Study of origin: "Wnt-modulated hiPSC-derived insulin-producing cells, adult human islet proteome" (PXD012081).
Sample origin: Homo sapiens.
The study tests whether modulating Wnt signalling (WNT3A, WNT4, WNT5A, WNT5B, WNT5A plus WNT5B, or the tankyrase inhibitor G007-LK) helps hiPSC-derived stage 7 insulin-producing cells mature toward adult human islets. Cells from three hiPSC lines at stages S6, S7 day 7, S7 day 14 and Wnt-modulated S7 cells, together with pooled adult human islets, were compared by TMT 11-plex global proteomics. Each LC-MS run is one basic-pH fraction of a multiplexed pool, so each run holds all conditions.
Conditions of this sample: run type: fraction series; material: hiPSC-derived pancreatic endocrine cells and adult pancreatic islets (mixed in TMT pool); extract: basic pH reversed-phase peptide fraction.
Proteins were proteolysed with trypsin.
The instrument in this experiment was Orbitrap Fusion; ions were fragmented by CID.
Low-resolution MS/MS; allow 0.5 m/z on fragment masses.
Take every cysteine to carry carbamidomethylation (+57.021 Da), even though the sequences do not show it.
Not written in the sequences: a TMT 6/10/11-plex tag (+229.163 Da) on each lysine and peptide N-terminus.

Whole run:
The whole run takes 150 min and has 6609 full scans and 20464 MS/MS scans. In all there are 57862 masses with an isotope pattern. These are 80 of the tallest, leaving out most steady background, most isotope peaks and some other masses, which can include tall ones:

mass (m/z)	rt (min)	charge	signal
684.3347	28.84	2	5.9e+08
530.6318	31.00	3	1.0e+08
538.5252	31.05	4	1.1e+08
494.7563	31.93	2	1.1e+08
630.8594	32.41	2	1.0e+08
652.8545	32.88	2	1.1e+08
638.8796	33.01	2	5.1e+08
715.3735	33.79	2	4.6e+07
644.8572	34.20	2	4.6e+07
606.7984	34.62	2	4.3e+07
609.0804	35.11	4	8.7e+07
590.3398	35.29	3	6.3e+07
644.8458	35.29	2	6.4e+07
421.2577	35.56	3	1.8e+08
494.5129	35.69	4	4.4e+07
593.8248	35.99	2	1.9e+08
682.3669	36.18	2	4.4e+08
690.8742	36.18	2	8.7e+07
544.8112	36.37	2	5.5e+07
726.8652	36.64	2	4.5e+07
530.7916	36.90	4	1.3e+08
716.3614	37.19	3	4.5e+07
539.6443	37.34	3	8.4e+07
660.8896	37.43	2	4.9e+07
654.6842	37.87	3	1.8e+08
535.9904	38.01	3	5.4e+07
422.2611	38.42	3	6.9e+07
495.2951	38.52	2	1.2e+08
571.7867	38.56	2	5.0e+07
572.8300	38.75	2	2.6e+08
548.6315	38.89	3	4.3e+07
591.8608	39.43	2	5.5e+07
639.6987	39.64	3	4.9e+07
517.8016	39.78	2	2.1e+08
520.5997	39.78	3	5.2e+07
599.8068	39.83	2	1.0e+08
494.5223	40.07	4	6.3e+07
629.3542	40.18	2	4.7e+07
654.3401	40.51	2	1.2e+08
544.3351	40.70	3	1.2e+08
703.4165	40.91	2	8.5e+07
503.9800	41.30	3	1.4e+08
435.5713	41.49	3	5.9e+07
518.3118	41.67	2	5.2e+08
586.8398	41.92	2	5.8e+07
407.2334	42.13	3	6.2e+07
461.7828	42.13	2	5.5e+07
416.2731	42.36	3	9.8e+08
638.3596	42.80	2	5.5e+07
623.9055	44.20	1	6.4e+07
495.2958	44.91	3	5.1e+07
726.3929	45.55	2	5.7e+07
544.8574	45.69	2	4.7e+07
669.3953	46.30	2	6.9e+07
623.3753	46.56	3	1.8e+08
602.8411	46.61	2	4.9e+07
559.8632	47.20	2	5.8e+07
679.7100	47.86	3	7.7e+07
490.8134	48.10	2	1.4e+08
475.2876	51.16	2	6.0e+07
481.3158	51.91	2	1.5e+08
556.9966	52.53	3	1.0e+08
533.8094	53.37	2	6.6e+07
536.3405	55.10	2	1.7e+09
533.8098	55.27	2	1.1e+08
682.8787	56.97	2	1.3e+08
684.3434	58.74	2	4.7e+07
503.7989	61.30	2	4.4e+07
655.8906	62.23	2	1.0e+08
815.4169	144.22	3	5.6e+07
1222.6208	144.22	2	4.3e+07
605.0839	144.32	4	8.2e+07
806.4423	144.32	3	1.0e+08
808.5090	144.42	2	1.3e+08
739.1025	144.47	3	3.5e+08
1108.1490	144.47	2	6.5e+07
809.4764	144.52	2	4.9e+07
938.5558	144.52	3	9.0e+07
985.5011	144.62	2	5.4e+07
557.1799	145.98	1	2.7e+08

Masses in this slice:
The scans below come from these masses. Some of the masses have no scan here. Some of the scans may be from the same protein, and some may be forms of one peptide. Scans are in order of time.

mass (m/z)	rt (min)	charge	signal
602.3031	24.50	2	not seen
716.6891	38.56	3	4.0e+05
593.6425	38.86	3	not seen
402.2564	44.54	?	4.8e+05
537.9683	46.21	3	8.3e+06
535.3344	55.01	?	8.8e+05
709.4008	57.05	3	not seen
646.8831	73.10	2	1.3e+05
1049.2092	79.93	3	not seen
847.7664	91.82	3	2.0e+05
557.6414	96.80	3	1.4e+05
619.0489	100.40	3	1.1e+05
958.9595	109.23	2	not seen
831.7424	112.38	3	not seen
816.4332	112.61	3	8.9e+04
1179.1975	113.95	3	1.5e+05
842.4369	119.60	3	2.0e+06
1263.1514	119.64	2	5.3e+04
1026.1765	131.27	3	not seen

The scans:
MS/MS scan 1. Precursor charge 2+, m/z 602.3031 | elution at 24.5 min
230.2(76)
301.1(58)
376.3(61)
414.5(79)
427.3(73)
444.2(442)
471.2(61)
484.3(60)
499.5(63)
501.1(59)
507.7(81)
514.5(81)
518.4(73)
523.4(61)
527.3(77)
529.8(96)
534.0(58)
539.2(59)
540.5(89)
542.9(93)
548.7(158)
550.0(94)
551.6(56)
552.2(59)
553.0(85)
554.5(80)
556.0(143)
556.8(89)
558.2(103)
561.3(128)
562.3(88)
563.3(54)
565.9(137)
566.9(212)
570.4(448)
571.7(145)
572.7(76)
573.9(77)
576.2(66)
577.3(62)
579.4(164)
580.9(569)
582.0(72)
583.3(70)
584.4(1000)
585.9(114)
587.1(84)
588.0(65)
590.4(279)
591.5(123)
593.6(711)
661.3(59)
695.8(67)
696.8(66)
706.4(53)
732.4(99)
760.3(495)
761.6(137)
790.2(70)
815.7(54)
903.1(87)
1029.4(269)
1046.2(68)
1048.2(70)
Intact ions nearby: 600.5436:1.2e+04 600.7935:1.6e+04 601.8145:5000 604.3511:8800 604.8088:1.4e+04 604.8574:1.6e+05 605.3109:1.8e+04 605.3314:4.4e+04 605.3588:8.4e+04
First choice: ALGCEPGDR
Estimated confidence: 95%
Matched peaks: precursor-H2O(2+) at 593.6, b5 at 760.3, y4 at 444.2, b8 at 1029.4, y8 at 903.1, y4-NH3 at 427.3, y7 at 790.2, b3 at 471.2, b1 at 301.1

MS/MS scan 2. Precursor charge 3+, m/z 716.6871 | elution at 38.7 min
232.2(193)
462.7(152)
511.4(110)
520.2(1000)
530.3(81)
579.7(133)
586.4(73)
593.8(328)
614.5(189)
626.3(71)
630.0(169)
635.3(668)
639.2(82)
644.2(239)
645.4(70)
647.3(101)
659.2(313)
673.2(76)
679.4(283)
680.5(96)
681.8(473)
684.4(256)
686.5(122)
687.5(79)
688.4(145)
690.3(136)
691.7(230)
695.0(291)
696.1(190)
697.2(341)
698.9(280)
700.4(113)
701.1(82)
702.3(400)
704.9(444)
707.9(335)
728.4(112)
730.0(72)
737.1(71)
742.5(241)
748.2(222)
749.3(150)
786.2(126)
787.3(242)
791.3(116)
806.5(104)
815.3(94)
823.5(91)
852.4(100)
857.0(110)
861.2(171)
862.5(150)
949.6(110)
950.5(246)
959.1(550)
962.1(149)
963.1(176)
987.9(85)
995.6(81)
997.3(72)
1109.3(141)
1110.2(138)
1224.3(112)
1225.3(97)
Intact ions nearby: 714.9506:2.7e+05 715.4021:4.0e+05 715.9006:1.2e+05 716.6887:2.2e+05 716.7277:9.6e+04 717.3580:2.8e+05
First choice: ATQQ(deam)QHDFTLTQTADGR
Estimated confidence: 80%
Not ruled out: ATQ(deam)QQHDFTLTQTADGR (prob. 10%); ATQQQ(deam)HDFTLTQTADGR (prob. 5%)
Too few site-determining ions to place the modification firmly.
Matched peaks, assuming the first: b7(2+) at 520.2, b9-H2O(2+) at 635.3, b15(2+) at 959.1, y12(2+) at 681.8, b8(2+) at 593.8, b4 at 659.2, b5 at 787.3, b11-H2O(2+) at 742.5, b9(2+) at 644.2, b10-H2O(2+) at 691.7, y7 at 748.2, y8 at 861.2, b6(2+) at 462.7, b13-H2O(2+) at 857.0, b12-H2O(2+) at 806.5, y6 at 647.3, b12(2+) at 815.3, b16(2+) at 987.9, b3 at 530.3, y12-NH3(2+) at 673.2

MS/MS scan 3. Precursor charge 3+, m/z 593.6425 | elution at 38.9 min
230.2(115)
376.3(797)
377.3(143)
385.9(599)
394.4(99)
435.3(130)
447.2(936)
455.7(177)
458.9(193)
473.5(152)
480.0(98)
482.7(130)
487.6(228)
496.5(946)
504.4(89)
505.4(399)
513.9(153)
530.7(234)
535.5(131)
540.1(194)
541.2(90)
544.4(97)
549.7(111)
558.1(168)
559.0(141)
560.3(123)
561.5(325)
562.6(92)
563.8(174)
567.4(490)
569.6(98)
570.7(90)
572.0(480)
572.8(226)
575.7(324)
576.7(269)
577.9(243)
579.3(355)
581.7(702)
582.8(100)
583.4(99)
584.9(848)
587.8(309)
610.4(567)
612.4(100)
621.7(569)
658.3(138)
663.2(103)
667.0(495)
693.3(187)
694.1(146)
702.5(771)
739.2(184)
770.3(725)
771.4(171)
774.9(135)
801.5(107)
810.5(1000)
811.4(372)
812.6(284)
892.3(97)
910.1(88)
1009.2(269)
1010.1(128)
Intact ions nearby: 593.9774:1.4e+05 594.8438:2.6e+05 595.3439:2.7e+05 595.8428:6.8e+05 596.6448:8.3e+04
First choice: YTQSNSVCYAK
Estimated confidence: 99%
Matched peaks: b7-H2O(2+) at 496.5, y2 at 447.2, y1 at 376.3, b10(2+) at 702.5, y4 at 770.3, y4(2+) at 385.9, y3 at 610.4, b9(2+) at 667.0, b7(2+) at 505.4, y8(2+) at 579.3, precursor-H2O(3+) at 587.8, b6(2+) at 455.7, y4 iso1 at 771.4, y10(2+) at 694.1, y1 iso1 at 377.3, y5(2+) at 435.3

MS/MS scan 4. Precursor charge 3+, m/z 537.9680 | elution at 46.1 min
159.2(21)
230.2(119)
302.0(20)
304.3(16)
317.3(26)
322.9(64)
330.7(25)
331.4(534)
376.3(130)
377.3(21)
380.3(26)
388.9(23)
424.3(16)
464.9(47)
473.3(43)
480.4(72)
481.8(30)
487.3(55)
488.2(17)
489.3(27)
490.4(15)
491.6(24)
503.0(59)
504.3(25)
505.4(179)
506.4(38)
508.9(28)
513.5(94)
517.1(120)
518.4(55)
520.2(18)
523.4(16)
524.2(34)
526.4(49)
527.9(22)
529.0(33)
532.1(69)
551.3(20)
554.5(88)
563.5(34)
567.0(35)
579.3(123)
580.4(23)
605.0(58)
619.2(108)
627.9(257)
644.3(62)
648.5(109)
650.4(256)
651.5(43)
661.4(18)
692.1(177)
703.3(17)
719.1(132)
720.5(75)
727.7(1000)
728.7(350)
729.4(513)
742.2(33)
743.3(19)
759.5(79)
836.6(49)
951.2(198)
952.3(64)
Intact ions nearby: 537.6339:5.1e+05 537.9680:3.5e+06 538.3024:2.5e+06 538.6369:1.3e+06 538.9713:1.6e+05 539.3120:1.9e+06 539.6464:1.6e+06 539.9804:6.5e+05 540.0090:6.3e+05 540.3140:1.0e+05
First choice: SYVAWDREK
Estimated confidence: 99%
Matched peaks: y3(2+) at 331.4, b4 at 650.4, y2 at 505.4, y1 at 376.3, b3 at 579.3, y6(2+) at 517.1, y8(2+) at 648.5, b8(2+) at 619.2, b7(2+) at 554.5, y4-NH3 at 759.5, b2 at 480.4, b5 at 836.6, b4 iso1 at 651.5, y2 iso1 at 506.4, y7(2+) at 567.0, y5(2+) at 481.8, b1 at 317.3, y4(2+) at 388.9, b3 iso1 at 580.4, y1 iso1 at 377.3, imm W at 159.2, a3 at 551.3

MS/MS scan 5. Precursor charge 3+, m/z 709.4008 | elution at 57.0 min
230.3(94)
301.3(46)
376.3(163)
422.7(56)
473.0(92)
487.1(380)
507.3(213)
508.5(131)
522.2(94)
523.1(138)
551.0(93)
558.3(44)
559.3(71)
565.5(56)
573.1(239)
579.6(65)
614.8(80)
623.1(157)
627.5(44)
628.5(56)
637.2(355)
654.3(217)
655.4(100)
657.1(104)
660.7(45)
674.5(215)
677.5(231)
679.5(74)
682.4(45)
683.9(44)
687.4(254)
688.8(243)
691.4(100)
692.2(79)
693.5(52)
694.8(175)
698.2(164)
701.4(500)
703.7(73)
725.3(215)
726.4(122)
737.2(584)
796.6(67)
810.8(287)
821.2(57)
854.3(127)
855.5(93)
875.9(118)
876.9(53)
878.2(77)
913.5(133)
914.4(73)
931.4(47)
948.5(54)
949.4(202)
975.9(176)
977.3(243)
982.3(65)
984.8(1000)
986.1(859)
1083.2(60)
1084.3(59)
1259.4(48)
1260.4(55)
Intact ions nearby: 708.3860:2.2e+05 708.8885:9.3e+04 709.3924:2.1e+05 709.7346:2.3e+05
First choice: AANKEATQEAFMK
Estimated confidence: 99%
Matched peaks: b10(2+) at 737.2, b9(2+) at 701.4, b5(2+) at 487.1, b8(2+) at 637.2, b11(2+) at 810.8, b7(2+) at 573.1, y3 at 654.3, y4 at 725.3, y2 at 507.3, y1 at 376.3, y12(2+) at 913.5, y5 at 854.3, y4 iso1 at 726.4, b12(2+) at 875.9, y3 iso1 at 655.4, b6(2+) at 522.2, y11(2+) at 878.2, precursor-H2O(3+) at 703.7, y10(2+) at 821.2, b1 at 301.3

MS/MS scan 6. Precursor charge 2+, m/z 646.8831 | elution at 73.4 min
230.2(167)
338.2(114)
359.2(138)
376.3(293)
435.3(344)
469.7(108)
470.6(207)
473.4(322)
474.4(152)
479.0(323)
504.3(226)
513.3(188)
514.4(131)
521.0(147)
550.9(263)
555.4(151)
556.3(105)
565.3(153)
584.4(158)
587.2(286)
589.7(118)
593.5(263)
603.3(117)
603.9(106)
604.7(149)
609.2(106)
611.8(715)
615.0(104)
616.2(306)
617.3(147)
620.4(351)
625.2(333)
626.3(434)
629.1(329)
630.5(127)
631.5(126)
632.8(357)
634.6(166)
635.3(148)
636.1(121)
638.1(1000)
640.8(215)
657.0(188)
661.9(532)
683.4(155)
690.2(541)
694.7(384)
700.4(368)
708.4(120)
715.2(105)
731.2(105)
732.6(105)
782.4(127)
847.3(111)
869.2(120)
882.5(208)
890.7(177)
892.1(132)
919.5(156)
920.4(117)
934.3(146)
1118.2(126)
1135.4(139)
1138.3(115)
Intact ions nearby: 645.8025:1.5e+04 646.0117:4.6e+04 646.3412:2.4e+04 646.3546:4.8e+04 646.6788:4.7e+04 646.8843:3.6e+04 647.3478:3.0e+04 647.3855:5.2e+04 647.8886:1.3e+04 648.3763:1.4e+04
First choice: ESFPNLK
Estimated confidence: 95%
Matched peaks: precursor-H2O(2+) at 638.1, b4 at 690.2, y4 at 700.4, y1 at 376.3, b3 at 593.5, y4-NH3 at 683.4, a3 at 565.3, b1 at 359.2, y3 at 603.3

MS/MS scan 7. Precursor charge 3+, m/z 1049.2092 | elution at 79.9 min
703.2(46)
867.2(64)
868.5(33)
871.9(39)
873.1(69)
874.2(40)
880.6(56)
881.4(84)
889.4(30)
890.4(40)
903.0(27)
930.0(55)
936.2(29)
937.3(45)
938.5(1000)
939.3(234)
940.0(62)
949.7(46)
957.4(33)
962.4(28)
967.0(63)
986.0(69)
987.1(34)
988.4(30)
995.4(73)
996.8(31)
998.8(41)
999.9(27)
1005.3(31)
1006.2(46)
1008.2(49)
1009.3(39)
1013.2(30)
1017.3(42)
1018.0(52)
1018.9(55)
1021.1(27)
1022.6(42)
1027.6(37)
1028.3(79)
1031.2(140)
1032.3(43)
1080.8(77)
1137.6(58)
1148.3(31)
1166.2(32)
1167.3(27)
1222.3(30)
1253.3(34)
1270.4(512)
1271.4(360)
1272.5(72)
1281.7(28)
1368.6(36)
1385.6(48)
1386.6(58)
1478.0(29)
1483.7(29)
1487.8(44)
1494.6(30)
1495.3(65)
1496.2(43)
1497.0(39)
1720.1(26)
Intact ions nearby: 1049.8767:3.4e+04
First choice: YTQSNSVCYAKN(deam)GQVIGIGAGQQSR
Estimated confidence: 90%
Matched peaks: b12(2+) at 938.5, y13 at 1270.4, y13 iso1 at 1271.4, b14(2+) at 1031.2, b11(2+) at 881.4, y9 at 873.1, y14 at 1385.6, y7 at 703.2, y9 iso1 at 874.2

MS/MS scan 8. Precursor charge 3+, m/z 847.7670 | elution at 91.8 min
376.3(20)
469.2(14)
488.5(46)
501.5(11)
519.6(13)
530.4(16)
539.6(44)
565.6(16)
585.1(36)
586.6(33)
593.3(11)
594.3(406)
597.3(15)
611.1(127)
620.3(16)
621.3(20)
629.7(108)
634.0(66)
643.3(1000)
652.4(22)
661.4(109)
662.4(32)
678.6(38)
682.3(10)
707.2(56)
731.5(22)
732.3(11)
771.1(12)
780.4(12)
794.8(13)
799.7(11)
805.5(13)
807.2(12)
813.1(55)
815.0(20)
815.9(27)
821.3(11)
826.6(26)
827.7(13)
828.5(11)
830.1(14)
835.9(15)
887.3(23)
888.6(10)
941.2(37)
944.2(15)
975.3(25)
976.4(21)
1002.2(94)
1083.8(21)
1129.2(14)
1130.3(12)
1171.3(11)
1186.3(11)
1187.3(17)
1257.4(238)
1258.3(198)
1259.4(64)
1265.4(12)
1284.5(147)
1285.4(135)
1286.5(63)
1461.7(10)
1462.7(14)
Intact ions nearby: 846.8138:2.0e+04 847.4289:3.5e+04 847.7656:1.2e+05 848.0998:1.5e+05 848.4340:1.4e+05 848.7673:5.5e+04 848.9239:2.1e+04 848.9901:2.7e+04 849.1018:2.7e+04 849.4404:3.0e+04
First choice: ATQMPEGGQGAPPM(ox)YQLYK
Estimated confidence: 99%
Matched peaks: b4-H2O or y8(2+) at 643.3, b10(2+) or y7(2+) at 594.3, b11 at 1257.4, b11 iso1 at 1258.3, y8 at 1284.5, y8 iso1 at 1285.4, b4 at 661.4, b11(2+) at 629.7, b17(2+) at 1002.2, y10(2+) at 707.2, y9(2+) at 678.6, y15(2+) at 941.2, b4 iso1 at 662.4, b6 at 887.3, y3 at 652.4, b18(2+) at 1083.8

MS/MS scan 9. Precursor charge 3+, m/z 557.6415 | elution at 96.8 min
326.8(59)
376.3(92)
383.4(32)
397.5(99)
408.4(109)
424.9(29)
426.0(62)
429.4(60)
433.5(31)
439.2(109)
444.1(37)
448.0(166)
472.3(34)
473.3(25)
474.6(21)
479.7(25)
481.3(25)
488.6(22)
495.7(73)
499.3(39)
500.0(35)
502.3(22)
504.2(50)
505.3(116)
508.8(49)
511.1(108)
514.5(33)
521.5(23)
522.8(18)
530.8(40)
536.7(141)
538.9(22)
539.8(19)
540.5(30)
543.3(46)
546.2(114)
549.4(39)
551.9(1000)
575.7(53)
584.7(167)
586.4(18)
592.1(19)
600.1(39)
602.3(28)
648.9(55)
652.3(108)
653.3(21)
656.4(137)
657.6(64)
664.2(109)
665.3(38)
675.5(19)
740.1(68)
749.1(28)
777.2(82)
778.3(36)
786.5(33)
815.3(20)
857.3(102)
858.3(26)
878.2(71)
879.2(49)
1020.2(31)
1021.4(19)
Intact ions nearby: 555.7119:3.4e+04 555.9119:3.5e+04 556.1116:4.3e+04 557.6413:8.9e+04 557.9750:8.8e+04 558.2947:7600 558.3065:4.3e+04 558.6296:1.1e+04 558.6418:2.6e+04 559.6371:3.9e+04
First choice: IEIAHTLCLSER
Estimated confidence: 99%
Matched peaks: precursor-H2O(3+) at 551.9, b8(2+) at 584.7, b6(2+) at 448.0, b4 at 656.4, y5 at 664.2, b5(2+) at 397.5, y6 at 777.2, y7 at 878.2, y7 iso1 at 879.2, y5 iso1 at 665.3, y6 iso1 at 778.3, b2 at 472.3

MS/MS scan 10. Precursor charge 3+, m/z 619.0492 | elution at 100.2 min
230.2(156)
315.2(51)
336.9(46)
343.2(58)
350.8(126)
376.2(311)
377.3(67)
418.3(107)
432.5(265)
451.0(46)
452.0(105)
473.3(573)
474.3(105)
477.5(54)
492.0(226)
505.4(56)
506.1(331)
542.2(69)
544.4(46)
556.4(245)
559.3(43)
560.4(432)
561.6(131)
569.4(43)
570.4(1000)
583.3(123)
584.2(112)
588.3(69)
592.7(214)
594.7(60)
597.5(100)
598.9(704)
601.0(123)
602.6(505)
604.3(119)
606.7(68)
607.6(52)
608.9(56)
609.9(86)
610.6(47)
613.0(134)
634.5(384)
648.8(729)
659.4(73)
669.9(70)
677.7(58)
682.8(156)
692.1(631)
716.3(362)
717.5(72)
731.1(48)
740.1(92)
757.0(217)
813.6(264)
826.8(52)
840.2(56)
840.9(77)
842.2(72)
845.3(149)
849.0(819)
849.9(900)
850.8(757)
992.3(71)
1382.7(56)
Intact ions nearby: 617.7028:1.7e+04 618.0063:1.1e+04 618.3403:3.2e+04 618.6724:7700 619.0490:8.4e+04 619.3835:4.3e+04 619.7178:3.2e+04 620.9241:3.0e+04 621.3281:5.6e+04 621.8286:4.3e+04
First choice: IKYFEGVSPK
Estimated confidence: 99%
Matched peaks: b5(2+) at 570.4, b7(2+) at 648.8, b6(2+) at 598.9, b8(2+) at 692.1, y2 at 473.3, y3 at 560.4, y5 at 716.3, b4(2+) at 506.1, y1 at 376.2, b3(2+) at 432.5, y9(2+) at 757.0, b8-H2O(2+) at 682.8, y6 at 845.3, precursor-H2O(3+) at 613.0, y3 iso1 at 561.6, b2(2+) at 350.8, y2 iso1 at 474.3, y4 at 659.4, y7 at 992.3, y3-H2O at 542.2, y1 iso1 at 377.3, b1 at 343.2, b8 at 1382.7, a1 at 315.2, y8-H2O(2+) at 569.4

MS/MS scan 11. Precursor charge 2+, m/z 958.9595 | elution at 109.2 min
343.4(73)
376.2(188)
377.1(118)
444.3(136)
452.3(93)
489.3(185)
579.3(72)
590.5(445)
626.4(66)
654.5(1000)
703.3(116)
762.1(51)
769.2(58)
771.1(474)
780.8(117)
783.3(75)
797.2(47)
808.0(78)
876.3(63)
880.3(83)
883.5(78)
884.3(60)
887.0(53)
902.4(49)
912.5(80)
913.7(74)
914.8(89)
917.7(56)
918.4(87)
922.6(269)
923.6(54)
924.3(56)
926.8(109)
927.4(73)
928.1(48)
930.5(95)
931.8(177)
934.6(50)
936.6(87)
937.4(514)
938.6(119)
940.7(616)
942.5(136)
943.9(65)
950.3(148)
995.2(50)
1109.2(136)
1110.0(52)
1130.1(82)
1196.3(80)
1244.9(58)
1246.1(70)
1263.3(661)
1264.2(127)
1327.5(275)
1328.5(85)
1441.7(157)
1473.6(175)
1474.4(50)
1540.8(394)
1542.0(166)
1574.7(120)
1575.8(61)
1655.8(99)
First choice: LTPLPEDNSMNVDQD
Estimated confidence: 99%
Matched peaks: b4 at 654.5, y11 at 1263.3, y5 at 590.5, b12 at 1540.8, b10 at 1327.5, y8 at 922.6, y13 at 1473.6, b12 iso1 at 1542.0, b11 at 1441.7, b2 at 444.3, y11 iso1 at 1264.2, y14 at 1574.7, y6-H2O at 703.3, b13 at 1655.8, b10 iso1 at 1328.5, b6 at 880.3, b1 at 343.4, a4 at 626.4, y14 iso1 at 1575.8, y8 iso1 at 923.6, y13 iso1 at 1474.4

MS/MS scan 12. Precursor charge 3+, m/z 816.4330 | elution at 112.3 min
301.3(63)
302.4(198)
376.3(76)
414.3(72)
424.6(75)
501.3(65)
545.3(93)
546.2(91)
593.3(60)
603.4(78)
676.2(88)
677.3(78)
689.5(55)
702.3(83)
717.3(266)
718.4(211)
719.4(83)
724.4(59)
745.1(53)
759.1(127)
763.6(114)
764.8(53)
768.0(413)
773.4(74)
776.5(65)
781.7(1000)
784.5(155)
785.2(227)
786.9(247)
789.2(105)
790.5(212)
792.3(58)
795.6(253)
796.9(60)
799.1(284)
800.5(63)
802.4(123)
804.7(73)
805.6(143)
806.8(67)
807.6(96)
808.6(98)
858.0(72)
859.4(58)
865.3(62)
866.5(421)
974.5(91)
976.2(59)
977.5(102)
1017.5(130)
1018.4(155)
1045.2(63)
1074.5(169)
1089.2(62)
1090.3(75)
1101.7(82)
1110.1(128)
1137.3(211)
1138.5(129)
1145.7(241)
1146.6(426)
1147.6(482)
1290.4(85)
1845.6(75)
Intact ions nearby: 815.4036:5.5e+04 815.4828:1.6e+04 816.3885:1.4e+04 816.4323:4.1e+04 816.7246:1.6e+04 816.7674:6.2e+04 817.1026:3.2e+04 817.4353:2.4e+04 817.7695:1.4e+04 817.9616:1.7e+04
First choice: ALSSEPACLAEIEEDKAR
Estimated confidence: 99%
Matched peaks: y11(2+) at 781.7, b5 at 717.3, b17(2+) at 1137.3, y3(2+) at 302.4, y17(2+) at 1074.5, y16(2+) or a8 at 1017.5, y12-H2O(2+) at 808.6, y7(2+) or y12(3+) at 545.3, y15(2+) at 974.5, y10(2+) at 702.3, b16(2+) at 1101.7, y3 at 603.4, b2 at 414.3, b3 at 501.3, b1 at 301.3, b14(2+) at 865.3, a5 at 689.5

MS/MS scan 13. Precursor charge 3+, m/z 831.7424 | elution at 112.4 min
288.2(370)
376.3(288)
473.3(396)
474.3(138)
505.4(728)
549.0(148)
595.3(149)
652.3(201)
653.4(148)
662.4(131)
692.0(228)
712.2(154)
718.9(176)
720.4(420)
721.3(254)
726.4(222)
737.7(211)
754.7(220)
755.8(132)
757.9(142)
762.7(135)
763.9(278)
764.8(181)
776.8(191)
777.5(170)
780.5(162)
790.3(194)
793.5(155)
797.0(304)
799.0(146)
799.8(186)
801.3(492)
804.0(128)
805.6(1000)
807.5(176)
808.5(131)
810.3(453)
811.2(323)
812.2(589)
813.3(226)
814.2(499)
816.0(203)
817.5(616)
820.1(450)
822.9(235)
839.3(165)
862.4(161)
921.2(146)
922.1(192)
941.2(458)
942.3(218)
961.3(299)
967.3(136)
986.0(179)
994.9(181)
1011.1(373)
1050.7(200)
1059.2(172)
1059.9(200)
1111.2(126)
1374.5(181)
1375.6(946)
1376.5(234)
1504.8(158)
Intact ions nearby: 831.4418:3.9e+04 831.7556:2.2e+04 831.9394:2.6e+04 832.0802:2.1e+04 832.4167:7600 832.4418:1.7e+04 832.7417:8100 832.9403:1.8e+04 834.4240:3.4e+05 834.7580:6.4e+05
First choice: HDIMIQEN(deam)GNGLECFEK
Estimated confidence: 50%
Not ruled out: HDIMIQENGN(deam)GLECFEK (prob. 45%)
Too few site-determining ions to place the modification firmly.
Matched peaks, assuming the first: y2 at 505.4, y4 at 812.2, y5 at 941.2, b11(2+) at 720.4, y1 at 376.3, y11(2+) at 763.9, b10(2+) at 692.0, y4 iso1 at 813.3, b4 at 726.4, y5 iso1 at 942.3, y3 at 652.3, b16(2+) at 1059.9, b12(2+) at 776.8, b15(2+) at 994.9, b15-H2O(2+) at 986.0, b5 at 839.3, b3 at 595.3, b7(2+) at 549.0, b6 at 967.3

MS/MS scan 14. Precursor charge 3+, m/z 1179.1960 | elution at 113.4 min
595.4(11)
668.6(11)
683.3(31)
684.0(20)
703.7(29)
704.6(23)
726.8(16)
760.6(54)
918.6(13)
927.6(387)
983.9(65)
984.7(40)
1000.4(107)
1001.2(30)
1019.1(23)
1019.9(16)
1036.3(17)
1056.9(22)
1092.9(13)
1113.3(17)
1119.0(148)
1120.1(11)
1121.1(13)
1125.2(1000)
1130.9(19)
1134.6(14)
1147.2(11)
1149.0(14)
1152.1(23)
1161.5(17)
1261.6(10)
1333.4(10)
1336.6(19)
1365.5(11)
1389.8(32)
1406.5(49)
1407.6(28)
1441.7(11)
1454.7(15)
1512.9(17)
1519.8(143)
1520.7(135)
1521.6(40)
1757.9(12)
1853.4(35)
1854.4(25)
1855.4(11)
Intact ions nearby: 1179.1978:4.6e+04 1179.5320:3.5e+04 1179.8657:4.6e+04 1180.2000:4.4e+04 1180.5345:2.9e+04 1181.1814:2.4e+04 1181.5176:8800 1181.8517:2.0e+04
First choice: GNTVCDGSVFTSDLMSDWSISSFSTFTSRD
Estimated confidence: 55%
Matched peaks: y16(2+) at 927.6, b9 at 1119.0, y17(2+) at 983.9, y13(2+) at 760.6, y16 at 1853.4, y16 iso1 at 1854.4, b9 iso1 at 1120.1

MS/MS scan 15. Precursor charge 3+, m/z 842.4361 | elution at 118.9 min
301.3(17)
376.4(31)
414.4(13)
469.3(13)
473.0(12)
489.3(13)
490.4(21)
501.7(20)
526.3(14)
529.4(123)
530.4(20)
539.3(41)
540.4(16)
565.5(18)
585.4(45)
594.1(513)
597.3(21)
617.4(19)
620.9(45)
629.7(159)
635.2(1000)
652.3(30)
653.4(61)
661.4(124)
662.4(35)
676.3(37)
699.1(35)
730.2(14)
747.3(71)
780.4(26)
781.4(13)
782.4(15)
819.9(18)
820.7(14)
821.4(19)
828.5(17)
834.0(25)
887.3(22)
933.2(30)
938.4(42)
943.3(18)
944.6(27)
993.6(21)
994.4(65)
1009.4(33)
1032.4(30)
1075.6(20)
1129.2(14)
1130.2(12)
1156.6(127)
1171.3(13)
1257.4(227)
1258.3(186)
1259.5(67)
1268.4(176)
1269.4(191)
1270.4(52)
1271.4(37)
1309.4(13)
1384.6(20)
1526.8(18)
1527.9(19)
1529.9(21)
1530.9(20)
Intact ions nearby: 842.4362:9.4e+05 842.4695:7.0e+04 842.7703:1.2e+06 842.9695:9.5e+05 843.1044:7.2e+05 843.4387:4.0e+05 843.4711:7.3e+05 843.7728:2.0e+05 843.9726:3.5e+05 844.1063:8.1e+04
Compared with scan 8, the neutral mass is about 15.99 Da lighter. The peaks in common include that scan's b4, b6, b11, b11(2+) and y3. Shifted by that mass, divided by the ion's charge: scan 8's b18(2+) to 1075.6, y8 to 1268.4, y10(2+) to 699.1, y15(2+) to 933.2.
First choice: ATQMPEGGQGAPPMYQLYK
Estimated confidence: 99%
Matched peaks: y8(2+) at 635.2, b10(2+) at 594.1, b11 at 1257.4, b11 iso1 at 1258.3, y8 at 1268.4, b11(2+) at 629.7, b4 at 661.4, y2 at 539.3, y10(2+) at 699.1, b4 iso1 at 662.4, y1 at 376.4, y3 at 652.3, y15(2+) at 933.2, b7 at 944.6, y4 at 780.4, b6 at 887.3, b18(2+) at 1075.6, y2 iso1 at 540.4, y4 iso1 at 781.4

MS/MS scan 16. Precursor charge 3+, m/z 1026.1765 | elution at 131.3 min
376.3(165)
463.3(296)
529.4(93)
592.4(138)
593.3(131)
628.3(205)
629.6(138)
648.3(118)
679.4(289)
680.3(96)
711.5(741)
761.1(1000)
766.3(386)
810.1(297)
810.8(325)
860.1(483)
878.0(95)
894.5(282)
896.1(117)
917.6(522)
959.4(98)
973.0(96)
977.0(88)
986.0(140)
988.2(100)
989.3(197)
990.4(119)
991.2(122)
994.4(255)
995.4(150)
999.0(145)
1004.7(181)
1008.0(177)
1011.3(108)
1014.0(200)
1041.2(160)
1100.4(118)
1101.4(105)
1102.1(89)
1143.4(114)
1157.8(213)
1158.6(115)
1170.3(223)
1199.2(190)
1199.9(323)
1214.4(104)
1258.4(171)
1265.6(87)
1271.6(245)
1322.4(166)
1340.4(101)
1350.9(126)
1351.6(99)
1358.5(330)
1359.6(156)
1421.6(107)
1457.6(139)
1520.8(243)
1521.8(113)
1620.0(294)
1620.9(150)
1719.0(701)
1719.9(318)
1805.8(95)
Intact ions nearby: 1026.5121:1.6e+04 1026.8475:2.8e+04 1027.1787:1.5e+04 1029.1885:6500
First choice: VTVVCEPEDYVVVSTEM(ox)QSSESK
Estimated confidence: 99%
Matched peaks: b11(2+) at 761.1, b10(2+) at 711.5, b13 at 1719.0, b6 at 917.6, b13(2+) at 860.1, y5 at 766.3, y10 at 1358.5, b12(2+) at 810.8, b19(2+) at 1199.9, b13 iso1 at 1719.9, y2 at 463.3, b12 at 1620.0, y4 at 679.4, y6 at 894.5, y9 at 1271.6, b11 at 1520.8, b4 at 628.3, y1 at 376.3, y10 iso1 at 1359.6, b12 iso1 at 1620.9, y11 at 1457.6, y3 at 592.4, b8 at 1143.4, b11 iso1 at 1521.8, b10 at 1421.6, y4 iso1 at 680.3, b14 at 1805.8, b3 at 529.4, y20-H2O(2+) at 1265.6

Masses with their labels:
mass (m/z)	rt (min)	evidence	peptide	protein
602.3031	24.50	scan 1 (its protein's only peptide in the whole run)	ALGCEPGDR	SLC25A29 (rests on one peptide)
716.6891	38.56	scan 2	ATQQ(deam)QHDFTLTQTADGR (site uncertain)	PRKDC
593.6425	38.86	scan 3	YTQSNSVCYAK	ATIC
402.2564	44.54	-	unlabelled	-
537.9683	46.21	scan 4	SYVAWDREK	PRKDC
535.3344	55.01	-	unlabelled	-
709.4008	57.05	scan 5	AANKEATQEAFMK	ALDOB
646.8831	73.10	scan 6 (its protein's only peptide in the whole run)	ESFPNLK	LIN9 (rests on one peptide)
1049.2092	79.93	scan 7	YTQSNSVCYAKN(deam)GQVIGIGAGQQSR	ATIC
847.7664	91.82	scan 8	ATQMPEGGQGAPPM(ox)YQLYK	PRKDC
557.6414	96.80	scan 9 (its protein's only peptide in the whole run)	IEIAHTLCLSER	HOXA4 (or a close relative) (rests on one peptide)
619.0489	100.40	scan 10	IKYFEGVSPK	PRKDC
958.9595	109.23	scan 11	LTPLPEDNSMNVDQD	PRKDC
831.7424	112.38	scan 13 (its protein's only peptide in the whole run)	HDIMIQEN(deam)GNGLECFEK (site uncertain)	PPAT (rests on one peptide)
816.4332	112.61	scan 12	ALSSEPACLAEIEEDKAR	PRKDC
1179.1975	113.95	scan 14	GNTVCDGSVFTSDLMSDWSISSFSTFTSRD (uncertain)	CCDC14, if the peptide is right
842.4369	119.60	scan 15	ATQMPEGGQGAPPMYQLYK	PRKDC
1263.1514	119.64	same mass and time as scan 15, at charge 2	ATQMPEGGQGAPPMYQLYK	PRKDC
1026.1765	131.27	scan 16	VTVVCEPEDYVVVSTEM(ox)QSSESK	ATIC

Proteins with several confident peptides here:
- Scans 2, 4, 8, 10, 11, 12 and 15: 6 peptides of DNA-dependent protein kinase catalytic subunit (PRKDC, P78527). These scans cover residues 680-689, 882-890, 945-963, 2637-2653, 3197-3211 and 3340-3357 of its 4128 residues.
- Scans 3, 7 and 16: 3 peptides of Bifunctional purine biosynthesis protein ATIC (ATIC, P31939). These scans cover residues 142-164 and 427-451 of its 592 residues.